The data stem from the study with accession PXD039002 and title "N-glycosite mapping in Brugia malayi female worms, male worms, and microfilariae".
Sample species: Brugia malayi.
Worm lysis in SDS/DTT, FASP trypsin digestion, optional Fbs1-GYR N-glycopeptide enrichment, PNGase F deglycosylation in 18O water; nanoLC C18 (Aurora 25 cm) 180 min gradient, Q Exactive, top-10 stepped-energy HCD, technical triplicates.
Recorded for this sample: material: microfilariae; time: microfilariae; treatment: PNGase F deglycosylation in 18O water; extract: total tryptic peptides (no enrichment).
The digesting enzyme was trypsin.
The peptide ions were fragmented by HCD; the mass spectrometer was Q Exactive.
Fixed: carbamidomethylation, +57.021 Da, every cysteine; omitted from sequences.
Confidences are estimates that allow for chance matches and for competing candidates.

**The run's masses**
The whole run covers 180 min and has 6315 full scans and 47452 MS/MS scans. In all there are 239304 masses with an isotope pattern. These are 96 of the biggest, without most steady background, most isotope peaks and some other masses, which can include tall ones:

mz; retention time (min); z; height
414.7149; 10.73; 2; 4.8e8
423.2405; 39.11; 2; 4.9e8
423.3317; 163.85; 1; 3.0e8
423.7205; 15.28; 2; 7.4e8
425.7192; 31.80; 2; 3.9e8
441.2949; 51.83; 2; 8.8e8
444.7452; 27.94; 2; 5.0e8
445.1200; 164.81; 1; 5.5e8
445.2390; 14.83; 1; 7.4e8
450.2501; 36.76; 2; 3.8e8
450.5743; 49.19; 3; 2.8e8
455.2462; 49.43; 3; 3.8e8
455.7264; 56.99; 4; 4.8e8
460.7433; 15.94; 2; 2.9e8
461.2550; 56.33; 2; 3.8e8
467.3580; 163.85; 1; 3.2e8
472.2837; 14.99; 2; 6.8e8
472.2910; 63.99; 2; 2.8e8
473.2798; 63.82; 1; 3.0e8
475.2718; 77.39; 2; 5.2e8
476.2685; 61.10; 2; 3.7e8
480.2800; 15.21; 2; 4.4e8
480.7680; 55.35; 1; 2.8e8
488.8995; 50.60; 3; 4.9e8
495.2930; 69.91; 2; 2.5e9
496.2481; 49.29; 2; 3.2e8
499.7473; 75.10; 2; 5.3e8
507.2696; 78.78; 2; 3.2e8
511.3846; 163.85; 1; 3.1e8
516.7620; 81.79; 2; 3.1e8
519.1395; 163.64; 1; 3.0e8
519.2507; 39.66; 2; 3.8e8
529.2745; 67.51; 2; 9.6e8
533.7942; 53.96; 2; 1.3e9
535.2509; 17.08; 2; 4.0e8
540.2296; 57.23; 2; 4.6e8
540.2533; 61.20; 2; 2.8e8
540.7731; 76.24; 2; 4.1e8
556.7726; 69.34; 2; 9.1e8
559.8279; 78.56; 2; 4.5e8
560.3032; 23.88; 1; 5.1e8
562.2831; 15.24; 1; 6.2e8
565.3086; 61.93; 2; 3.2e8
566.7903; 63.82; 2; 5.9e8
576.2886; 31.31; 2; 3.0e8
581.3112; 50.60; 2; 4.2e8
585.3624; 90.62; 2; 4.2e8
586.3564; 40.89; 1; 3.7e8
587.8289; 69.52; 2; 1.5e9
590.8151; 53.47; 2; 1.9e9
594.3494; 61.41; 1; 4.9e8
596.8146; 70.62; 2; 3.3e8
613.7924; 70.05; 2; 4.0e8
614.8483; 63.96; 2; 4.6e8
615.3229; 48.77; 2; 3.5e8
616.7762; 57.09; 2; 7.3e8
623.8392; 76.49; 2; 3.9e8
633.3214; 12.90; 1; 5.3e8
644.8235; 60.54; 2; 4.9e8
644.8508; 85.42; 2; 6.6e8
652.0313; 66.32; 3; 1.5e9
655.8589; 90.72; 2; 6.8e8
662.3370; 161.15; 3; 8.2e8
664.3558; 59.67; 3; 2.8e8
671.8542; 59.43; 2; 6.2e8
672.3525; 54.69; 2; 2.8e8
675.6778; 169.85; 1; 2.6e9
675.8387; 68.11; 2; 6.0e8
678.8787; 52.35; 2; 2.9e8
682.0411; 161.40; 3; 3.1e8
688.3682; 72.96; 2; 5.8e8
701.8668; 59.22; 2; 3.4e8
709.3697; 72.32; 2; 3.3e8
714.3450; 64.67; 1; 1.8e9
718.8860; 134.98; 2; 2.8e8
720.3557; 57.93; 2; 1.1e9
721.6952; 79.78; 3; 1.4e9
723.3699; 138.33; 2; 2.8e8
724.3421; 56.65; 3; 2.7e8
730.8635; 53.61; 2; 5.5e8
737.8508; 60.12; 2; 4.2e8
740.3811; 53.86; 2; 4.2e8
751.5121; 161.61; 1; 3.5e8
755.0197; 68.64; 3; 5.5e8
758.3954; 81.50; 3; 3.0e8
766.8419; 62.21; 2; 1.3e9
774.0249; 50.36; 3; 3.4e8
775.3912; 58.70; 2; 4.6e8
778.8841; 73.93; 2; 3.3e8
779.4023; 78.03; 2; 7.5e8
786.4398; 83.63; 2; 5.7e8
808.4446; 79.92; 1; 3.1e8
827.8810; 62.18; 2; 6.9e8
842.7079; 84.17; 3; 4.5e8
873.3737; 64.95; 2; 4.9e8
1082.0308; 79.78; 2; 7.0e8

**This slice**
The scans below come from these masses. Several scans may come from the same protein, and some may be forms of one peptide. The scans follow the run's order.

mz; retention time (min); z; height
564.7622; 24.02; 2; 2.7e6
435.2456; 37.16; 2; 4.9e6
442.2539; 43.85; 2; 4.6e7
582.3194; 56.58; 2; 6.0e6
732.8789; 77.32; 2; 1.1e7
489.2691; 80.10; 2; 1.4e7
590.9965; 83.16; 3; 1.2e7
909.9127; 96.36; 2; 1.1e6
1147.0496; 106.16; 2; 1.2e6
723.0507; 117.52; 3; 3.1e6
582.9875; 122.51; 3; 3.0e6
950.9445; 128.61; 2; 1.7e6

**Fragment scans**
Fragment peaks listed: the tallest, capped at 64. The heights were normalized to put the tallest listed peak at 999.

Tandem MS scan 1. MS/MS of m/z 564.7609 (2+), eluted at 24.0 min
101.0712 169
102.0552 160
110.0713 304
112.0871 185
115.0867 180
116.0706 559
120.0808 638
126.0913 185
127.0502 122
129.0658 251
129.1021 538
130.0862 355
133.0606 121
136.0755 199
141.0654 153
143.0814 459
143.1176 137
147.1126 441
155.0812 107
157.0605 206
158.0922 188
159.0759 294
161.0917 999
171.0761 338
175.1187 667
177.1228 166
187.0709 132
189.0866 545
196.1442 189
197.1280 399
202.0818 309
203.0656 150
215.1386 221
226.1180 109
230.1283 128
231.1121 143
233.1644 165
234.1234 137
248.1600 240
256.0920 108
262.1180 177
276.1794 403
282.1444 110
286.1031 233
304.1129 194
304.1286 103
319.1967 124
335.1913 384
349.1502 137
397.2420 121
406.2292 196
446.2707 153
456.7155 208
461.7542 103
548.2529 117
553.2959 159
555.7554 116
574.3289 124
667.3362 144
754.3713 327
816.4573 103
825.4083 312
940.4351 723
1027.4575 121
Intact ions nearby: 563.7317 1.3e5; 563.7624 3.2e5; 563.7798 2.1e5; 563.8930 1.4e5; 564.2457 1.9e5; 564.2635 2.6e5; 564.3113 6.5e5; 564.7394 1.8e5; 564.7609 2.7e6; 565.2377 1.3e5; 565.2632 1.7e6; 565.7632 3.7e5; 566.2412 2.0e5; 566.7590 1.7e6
Peaks accounted for:
y1	147.1126
y2	248.1600
y3	335.1913
y4	406.2292
y5	553.2959
y6	667.3362
y7	754.3713
y8	825.4083
y9	940.4351
y10	1027.4575
b2	189.0866
b3	304.1129
y1-H2O	129.1021
y1-NH3	130.0862
b2-H2O	171.0761
b3-H2O	286.1031
a2	161.0917
precursor-H2O 2+	555.7554
internal-AS-H2O	141.0654
internal-AS	159.0759
internal-DA	187.0709
internal-SN	202.0818
internal-SD	203.0656
internal-NF-CO	234.1234
internal-NF	262.1180
internal-SNF	349.1502
imm(F)	120.0808
Top candidate: TSDASNFASTK
Posterior probability: 0.99
Competing matches: none found
Protein: Bm2039, isoform c (Bm2039, A0A1I9G512)

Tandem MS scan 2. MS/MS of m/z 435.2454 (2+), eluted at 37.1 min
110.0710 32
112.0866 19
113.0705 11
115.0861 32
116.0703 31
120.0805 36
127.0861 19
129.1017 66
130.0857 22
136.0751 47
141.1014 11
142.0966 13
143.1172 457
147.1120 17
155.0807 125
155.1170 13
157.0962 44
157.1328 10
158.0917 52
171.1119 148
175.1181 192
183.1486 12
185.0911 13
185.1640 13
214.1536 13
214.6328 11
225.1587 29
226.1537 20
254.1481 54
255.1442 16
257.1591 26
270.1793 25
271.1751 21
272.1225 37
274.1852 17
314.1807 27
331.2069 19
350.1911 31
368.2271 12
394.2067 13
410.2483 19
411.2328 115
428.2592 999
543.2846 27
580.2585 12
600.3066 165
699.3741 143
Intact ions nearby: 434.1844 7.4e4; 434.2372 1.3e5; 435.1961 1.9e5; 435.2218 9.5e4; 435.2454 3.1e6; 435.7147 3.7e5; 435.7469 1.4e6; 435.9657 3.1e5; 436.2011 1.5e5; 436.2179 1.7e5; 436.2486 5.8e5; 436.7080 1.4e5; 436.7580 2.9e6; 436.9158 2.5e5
Peaks accounted for:
y1	175.1181
y2	274.1852
y3	331.2069
y4	428.2592
y4 2+	214.6328
y5	543.2846
y6	600.3066
y7	699.3741
y7 2+	350.1911
b2	171.1119
b3	270.1793
y1-NH3	158.0917
y2-NH3	257.1591
y3-NH3	314.1807
y4-H2O	410.2483
y4-NH3	411.2328
a2	143.1172
internal-PG-CO	127.0861
internal-VG-CO	129.1017
internal-PG	155.0807
internal-VG	157.0962
internal-PGV	254.1481
internal-VGD	272.1225
imm(R-NH3)	112.0866
Top candidate: GLVGDPGVR
Posterior probability: 0.99
Competing matches: none found
Protein: a variant or close relative of Bm10494 (Bm10494, A0A1I9GDC0)

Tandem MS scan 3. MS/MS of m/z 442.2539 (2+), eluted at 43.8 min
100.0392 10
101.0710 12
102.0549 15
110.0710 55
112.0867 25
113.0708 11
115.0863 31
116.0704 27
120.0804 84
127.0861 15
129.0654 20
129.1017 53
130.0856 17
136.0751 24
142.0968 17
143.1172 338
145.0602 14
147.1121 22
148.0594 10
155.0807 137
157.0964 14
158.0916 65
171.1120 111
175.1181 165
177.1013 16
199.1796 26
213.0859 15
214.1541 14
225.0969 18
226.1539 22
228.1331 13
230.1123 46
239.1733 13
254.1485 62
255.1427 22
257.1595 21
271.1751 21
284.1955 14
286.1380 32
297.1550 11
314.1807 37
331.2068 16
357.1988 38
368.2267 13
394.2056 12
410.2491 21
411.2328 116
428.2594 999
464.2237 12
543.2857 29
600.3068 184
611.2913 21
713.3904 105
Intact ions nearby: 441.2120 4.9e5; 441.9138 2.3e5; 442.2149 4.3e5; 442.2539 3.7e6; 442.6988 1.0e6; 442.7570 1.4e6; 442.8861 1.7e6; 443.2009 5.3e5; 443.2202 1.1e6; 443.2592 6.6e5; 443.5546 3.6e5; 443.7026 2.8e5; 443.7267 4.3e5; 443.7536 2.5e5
Peaks accounted for:
y1	175.1181
y3	331.2068
y4	428.2594
y5	543.2857
y6	600.3068
y7	713.3904
y7 2+	357.1988
b2	171.1120
b3	284.1955
y1-NH3	158.0916
y2-NH3	257.1595
y3-NH3	314.1807
y4-H2O	410.2491
y4-NH3	411.2328
a2	143.1172
internal-PG-CO	127.0861
internal-GV-CO	129.1017
internal-PG	155.0807
internal-GV	157.0964
internal-DP	213.0859
internal-PGV	254.1485
internal-IGD	286.1380
imm(R-NH3)	112.0867
Top candidate: GLIGDPGVR
Posterior probability: 0.99
Competing matches: none found
Protein: Bm10494 (Bm10494, A0A1I9GDC0)

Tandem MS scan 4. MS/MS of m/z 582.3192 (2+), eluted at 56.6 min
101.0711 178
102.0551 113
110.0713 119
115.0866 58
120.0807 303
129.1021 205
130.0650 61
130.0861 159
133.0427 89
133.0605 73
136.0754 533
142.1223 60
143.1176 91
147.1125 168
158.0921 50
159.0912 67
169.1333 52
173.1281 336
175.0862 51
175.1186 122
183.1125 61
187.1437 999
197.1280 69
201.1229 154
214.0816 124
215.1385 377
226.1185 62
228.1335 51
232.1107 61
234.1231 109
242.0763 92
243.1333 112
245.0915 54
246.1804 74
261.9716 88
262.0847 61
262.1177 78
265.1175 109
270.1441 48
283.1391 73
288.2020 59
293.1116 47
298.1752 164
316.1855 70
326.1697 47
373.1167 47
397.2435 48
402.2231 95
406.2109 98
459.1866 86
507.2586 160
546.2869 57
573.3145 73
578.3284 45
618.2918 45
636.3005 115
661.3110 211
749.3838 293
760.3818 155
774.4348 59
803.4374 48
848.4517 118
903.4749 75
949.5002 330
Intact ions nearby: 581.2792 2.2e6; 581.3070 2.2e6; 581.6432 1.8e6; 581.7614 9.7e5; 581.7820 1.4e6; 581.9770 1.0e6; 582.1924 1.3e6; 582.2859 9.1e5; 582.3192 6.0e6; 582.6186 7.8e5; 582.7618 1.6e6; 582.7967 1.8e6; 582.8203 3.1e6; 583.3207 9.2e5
Peaks accounted for:
y1	147.1125
y2	246.1804
y3	406.2109
y4	507.2586
y5	636.3005
y6	749.3838
y7	848.4517
y8	949.5002
b2	215.1385
b3	316.1855
y1-H2O	129.1021
y1-NH3	130.0861
y5-H2O	618.2918
b2-H2O	197.1280
b3-H2O	298.1752
b4-H2O	397.2435
a2	187.1437
precursor-H2O 2+	573.3145
internal-TV-CO	173.1281
internal-TV-H2O	183.1125
internal-TV	201.1229
internal-LE	243.1333
internal-TC	262.0847
imm(E)	102.0551
imm(C(cam))	133.0427
Top candidate: TLTVLETCVK
Posterior probability: 0.99
Competing matches: none found
Protein: Bm2039, isoform c (Bm2039, A0A1I9G512)

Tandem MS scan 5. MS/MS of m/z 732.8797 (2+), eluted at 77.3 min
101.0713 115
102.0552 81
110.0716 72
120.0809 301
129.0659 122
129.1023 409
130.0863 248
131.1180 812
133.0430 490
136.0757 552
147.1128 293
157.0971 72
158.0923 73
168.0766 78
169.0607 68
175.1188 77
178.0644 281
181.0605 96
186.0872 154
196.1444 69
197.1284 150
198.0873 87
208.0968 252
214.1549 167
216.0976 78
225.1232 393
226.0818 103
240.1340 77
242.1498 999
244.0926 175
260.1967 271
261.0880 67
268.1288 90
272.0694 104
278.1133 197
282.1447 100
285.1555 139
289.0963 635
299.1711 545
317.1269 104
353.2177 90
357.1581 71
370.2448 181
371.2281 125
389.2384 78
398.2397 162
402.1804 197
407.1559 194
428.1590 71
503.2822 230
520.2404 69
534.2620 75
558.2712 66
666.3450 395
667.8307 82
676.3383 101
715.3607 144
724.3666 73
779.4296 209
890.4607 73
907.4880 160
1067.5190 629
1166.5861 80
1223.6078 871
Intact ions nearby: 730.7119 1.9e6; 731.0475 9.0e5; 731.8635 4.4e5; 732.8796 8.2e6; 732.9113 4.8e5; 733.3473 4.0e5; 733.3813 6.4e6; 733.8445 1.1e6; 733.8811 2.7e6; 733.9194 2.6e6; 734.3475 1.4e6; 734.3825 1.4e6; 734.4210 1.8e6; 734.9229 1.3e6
Peaks accounted for:
y1	147.1128
y2	260.1967
y3	389.2384
y4	503.2822
y5	666.3450
y6	779.4296
y7	907.4880
y8	1067.5190
y8 2+	534.2620
y9	1166.5861
y10	1223.6078
y11 2+	676.3383
b2	242.1498
b3	299.1711
b4	398.2397
b5	558.2712
y1-H2O	129.1023
y1-NH3	130.0863
y3-H2O	371.2281
y7-NH3	890.4607
b2-NH3	225.1232
b3-NH3	282.1447
a2	214.1549
a4	370.2448
precursor-NH3 2+	724.3666
internal-GV	157.0971
internal-QG-CO	158.0923
internal-QG	186.0872
internal-NE-CO	216.0976
internal-NE-H2O	226.0818
internal-NE	244.0926
internal-YN	278.1133
internal-QGV	285.1555
internal-CQ	289.0963
internal-GVC	317.1269
internal-CQI	402.1804
internal-YNE	407.1559
internal-IYNE	520.2404
imm(Q)	101.0713
imm(E)	102.0552
imm(C(cam))	133.0430
imm(Y)	136.0757
Top candidate: LQGVCQIYNELK
Posterior probability: 0.99
Competing matches: none found
Protein: Bm2039, isoform c (Bm2039, A0A1I9G512)

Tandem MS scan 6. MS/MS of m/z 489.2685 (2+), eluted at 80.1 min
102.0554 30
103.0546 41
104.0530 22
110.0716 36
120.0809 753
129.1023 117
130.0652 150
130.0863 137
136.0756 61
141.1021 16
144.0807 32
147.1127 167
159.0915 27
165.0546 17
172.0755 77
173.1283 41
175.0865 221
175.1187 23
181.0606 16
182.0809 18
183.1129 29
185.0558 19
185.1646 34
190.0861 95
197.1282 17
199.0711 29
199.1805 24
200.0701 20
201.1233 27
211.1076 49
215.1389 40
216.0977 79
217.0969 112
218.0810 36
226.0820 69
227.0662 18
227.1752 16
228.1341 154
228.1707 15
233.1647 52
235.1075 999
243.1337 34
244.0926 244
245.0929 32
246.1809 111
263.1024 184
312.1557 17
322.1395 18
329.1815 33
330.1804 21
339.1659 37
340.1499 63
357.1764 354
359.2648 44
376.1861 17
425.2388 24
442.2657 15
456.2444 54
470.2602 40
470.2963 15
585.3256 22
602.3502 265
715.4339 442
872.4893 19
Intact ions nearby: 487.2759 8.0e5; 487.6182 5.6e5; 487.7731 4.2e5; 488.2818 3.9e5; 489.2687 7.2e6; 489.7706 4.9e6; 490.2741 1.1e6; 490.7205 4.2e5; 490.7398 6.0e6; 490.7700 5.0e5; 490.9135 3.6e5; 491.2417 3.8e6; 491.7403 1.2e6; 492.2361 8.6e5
Peaks accounted for:
y1	147.1127
y2	246.1809
y3	359.2648
y5	602.3502
y6	715.4339
b2	263.1024
b3	376.1861
y1-H2O	129.1023
y1-NH3	130.0863
y2-H2O	228.1707
y4-H2O	470.2963
y5-NH3	585.3256
b2-H2O	245.0929
a2	235.1075
internal-EL-CO	215.1389
internal-NE-CO	216.0977
internal-NE-H2O	226.0820
internal-IN	228.1341
internal-EL	243.1337
internal-NE	244.0926
internal-INE-H2O	339.1659
internal-INE	357.1764
internal-NELV	456.2444
internal-INEL	470.2602
imm(E)	102.0554
imm(F)	120.0809
Top candidate: DFINELVK
Posterior probability: 0.80
Competing matches: other 0.20
Protein: Bm2039, isoform c (Bm2039, A0A1I9G512), if the peptide is right

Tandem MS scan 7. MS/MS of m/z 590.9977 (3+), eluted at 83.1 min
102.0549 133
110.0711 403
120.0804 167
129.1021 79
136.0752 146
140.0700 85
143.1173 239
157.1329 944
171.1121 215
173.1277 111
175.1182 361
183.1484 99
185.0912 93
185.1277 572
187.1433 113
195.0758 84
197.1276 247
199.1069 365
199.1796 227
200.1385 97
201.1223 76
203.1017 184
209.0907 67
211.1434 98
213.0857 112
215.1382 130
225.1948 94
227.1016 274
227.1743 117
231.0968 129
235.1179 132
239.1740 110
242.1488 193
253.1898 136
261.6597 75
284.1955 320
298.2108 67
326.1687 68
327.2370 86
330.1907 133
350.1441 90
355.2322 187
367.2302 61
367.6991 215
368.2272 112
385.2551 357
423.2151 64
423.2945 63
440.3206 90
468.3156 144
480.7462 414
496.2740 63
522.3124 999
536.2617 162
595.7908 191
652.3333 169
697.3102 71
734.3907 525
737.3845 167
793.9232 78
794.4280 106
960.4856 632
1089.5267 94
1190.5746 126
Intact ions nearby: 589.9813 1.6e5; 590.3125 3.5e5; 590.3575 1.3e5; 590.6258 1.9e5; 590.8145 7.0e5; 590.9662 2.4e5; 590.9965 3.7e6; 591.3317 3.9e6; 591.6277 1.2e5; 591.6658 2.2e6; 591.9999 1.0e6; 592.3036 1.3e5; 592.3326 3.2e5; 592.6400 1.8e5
Peaks accounted for:
y1	175.1182
y3	385.2551
y4	522.3124
y4 2+	261.6597
y6	734.3907
y6 2+	367.6991
y8	960.4856
y8 2+	480.7462
y9	1089.5267
y10	1190.5746
y10 2+	595.7908
y11 2+	652.3333
y13 2+	737.3845
y14 2+	793.9232
b2	185.1277
b3	298.2108
b4	355.2322
b5	468.3156
y3-NH3	368.2272
y7-H2O 2+	423.2151
y9-H2O 2+	536.2617
a2	157.1329
a4	327.2370
a5	440.3206
internal-LG-CO	143.1173
internal-LG	171.1121
internal-PL-CO	183.1484
internal-PD-CO	185.0912
internal-IT-CO	187.1433
internal-IT-H2O	197.1276
internal-EP-CO	199.1069
internal-LL-CO	199.1796
internal-TE-CO	203.1017
internal-EP-H2O	209.0907
internal-PL	211.1434
internal-PD	213.0857
internal-IT	215.1382
internal-EP	227.1016
internal-LL	227.1743
internal-TE	231.0968
internal-HP	235.1179
internal-LLG	284.1955
internal-PDH	350.1441
imm(E)	102.0549
imm(H)	110.0711
y14 2+ isotope	794.4280
Top candidate: ALLGLITEPEPDHPLR
Posterior probability: 0.99
Competing matches: none found
Protein: E2 ubiquitin-conjugating enzyme (A0A8L7T8Z8)

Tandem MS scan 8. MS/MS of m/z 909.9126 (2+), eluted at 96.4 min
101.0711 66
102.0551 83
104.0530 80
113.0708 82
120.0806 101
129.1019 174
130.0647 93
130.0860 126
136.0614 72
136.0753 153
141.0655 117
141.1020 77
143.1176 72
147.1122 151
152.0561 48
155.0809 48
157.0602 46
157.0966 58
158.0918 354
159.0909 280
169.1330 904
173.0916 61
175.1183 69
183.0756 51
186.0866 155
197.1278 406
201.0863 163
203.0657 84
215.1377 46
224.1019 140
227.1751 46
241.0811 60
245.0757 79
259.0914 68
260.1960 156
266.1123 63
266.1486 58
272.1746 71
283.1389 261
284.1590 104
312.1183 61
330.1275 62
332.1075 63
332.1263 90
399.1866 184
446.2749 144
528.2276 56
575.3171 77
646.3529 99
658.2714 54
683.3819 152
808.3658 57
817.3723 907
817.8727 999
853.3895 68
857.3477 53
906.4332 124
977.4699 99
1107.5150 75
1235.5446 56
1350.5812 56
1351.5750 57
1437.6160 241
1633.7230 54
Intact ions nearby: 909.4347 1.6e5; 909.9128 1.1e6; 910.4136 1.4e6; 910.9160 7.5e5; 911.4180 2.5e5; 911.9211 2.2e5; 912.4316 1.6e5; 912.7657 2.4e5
Peaks accounted for:
y1	147.1122
y2	260.1960
y3	446.2749
y4	575.3171
y5	646.3529
y7	906.4332
y8	977.4699
y11	1350.5812
y12	1437.6160
y14	1633.7230
y14 2+	817.3723
b2	186.0866
b3	283.1389
y1-H2O	129.1019
y1-NH3	130.0860
y14-H2O 2+	808.3658
b3-NH3	266.1123
a2	158.0918
internal-PVS-H2O	266.1486
internal-PVS	284.1590
internal-EEA-H2O	312.1183
internal-EEA	330.1275
internal-SDE	332.1075
internal-AEM	332.1263
internal-PVSD	399.1866
internal-PVSDE	528.2276
imm(E)	102.0551
imm(M)	104.0530
imm(W)	159.0909
y14 2+ isotope	817.8727
y11 isotope	1351.5750
Top candidate: NAPVSDEEAEMAEWLK
Posterior probability: 0.99
Competing matches: none found
Protein: Bm2039, isoform c (Bm2039, A0A1I9G512)

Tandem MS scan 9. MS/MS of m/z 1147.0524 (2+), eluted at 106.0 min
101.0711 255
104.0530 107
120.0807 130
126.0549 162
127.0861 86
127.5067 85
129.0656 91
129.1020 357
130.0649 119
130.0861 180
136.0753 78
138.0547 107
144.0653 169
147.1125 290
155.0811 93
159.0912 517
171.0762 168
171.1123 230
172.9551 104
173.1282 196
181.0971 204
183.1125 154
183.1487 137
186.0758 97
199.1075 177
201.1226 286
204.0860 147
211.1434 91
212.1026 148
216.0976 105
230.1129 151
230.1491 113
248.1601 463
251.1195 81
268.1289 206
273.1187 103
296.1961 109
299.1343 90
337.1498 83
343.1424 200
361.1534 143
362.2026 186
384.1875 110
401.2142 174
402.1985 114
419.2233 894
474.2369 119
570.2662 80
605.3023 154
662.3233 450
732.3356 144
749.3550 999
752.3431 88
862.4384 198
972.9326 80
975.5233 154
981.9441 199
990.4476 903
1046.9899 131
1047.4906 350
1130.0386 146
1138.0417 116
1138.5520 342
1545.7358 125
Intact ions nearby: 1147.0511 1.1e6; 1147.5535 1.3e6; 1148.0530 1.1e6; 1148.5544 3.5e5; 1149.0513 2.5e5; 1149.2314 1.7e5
Peaks accounted for: none made
Top candidate: unassigned

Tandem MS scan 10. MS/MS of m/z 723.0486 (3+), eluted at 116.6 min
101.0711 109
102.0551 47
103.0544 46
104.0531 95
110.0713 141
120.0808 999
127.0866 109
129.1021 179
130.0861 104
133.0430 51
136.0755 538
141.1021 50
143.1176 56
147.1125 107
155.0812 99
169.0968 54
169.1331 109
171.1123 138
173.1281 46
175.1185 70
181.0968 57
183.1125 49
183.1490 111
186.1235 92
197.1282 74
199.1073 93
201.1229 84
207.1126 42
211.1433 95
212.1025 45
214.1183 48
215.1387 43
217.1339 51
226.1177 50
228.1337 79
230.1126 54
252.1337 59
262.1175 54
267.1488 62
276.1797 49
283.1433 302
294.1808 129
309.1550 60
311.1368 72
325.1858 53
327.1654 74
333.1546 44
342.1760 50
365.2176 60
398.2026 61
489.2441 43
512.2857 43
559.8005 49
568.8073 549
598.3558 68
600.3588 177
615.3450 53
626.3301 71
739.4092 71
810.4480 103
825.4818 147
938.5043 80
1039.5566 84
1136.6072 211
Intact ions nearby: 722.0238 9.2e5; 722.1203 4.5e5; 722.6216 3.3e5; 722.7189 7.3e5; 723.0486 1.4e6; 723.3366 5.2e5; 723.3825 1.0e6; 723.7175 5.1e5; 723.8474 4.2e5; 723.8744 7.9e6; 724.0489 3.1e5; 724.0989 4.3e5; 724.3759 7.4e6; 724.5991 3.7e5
Peaks accounted for:
y1	175.1185
y5	615.3450
y7	825.4818
b2	214.1183
b3	342.1760
b4	489.2441
a2	186.1235
imm(Q)	101.0711
imm(E)	102.0551
imm(M)	104.0531
imm(F)	120.0808
Top candidate: NVQFPVVDPGSMAPILTPER
Posterior probability: 0.50
Competing matches: other 0.50
Protein: Bm2039, isoform c (Bm2039, A0A1I9G512), if the peptide is right

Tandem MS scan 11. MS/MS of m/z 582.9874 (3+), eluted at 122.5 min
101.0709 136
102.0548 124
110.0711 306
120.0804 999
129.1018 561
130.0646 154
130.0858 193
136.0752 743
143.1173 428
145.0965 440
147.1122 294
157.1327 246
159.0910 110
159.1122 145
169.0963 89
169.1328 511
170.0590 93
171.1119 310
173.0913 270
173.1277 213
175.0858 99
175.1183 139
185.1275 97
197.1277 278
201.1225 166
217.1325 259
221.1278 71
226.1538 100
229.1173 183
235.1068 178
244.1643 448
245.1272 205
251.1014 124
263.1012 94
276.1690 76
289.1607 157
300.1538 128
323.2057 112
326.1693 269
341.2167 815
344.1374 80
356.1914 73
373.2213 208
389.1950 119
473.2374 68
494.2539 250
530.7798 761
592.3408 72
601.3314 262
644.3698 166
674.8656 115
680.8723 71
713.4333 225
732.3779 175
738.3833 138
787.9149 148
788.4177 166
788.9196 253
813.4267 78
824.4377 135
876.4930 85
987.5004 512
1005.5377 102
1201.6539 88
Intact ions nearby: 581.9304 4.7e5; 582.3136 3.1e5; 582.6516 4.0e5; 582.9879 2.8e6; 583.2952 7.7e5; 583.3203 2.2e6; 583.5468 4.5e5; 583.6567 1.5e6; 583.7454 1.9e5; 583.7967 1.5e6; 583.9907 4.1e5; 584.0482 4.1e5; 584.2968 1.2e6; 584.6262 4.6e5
Peaks accounted for:
y1	147.1122
y2	244.1643
y3	341.2167
y6	713.4333
y7	876.4930
y8	1005.5377
y10	1201.6539
y10 2+	601.3314
y11 2+	674.8656
y12 2+	732.3779
y13 2+	788.9196
y14 2+	824.4377
b2	171.1119
y1-H2O	129.1018
y1-NH3	130.0858
y2-H2O	226.1538
y3-H2O	323.2057
a2	143.1173
internal-AID	300.1538
internal-PVE	326.1693
internal-PFK	373.2213
internal-IDFP	473.2374
imm(E)	102.0548
imm(F)	120.0804
imm(Y)	136.0752
Top candidate: VAIDFPVEYPFKPPK
Posterior probability: 0.99
Competing matches: none found
Protein: E2 ubiquitin-conjugating enzyme (A0A8L7T8Z8)

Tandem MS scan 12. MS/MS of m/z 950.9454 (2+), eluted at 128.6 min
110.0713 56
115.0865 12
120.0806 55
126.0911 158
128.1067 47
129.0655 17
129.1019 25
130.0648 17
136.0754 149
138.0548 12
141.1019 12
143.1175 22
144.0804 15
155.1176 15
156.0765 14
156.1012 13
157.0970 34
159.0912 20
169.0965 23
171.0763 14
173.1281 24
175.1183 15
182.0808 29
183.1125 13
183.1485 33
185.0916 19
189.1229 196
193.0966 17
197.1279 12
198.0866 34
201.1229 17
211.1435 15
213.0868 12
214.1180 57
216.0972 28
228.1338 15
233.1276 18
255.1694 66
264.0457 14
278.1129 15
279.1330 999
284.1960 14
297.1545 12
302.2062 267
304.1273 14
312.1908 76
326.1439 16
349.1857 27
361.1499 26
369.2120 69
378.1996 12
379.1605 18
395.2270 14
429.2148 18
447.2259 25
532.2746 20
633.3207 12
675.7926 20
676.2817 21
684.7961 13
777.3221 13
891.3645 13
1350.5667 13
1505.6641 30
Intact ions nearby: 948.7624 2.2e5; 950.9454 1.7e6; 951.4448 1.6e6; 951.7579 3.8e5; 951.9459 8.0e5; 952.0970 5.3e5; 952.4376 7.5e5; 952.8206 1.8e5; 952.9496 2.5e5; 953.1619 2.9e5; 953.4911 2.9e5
Peaks accounted for: none made
Top candidate: no confident match

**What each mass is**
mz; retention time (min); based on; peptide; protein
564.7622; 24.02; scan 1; TSDASNFASTK; Bm2039, isoform c (A0A1I9G512)
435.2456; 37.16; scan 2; GLVGDPGVR; a variant or close relative of Bm10494 (A0A1I9GDC0)
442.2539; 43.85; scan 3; GLIGDPGVR; Bm10494 (A0A1I9GDC0)
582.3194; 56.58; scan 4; TLTVLETCVK; Bm2039, isoform c (A0A1I9G512)
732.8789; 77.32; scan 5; LQGVCQIYNELK; Bm2039, isoform c (A0A1I9G512)
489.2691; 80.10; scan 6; DFINELVK (uncertain); Bm2039, isoform c (A0A1I9G512), if the peptide is right
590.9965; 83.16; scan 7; ALLGLITEPEPDHPLR; E2 ubiquitin-conjugating enzyme (A0A8L7T8Z8)
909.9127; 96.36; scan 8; NAPVSDEEAEMAEWLK; Bm2039, isoform c (A0A1I9G512)
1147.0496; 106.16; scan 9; unknown; -
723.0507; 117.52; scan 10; NVQFPVVDPGSMAPILTPER (only a guess); Bm2039, isoform c (A0A1I9G512), if the peptide is right
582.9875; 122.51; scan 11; VAIDFPVEYPFKPPK; E2 ubiquitin-conjugating enzyme (A0A8L7T8Z8)
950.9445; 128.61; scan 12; unknown; -

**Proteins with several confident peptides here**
- Scans 1, 4, 5 and 8: 4 peptides of Bm2039, isoform c (Bm2039, A0A1I9G512). These scans cover residues 108-117, 171-182, 368-378 and 398-413 of its 454 residues. Scans 6 and 10 may belong here too.
- Scans 2 and 3: 2 peptides of Bm10494 (Bm10494, A0A1I9GDC0) or of its close relatives.
- Scans 7 and 11: 2 peptides of E2 ubiquitin-conjugating enzyme (A0A8L7T8Z8). These scans cover residues 54-68 and 108-123 of its 156 residues.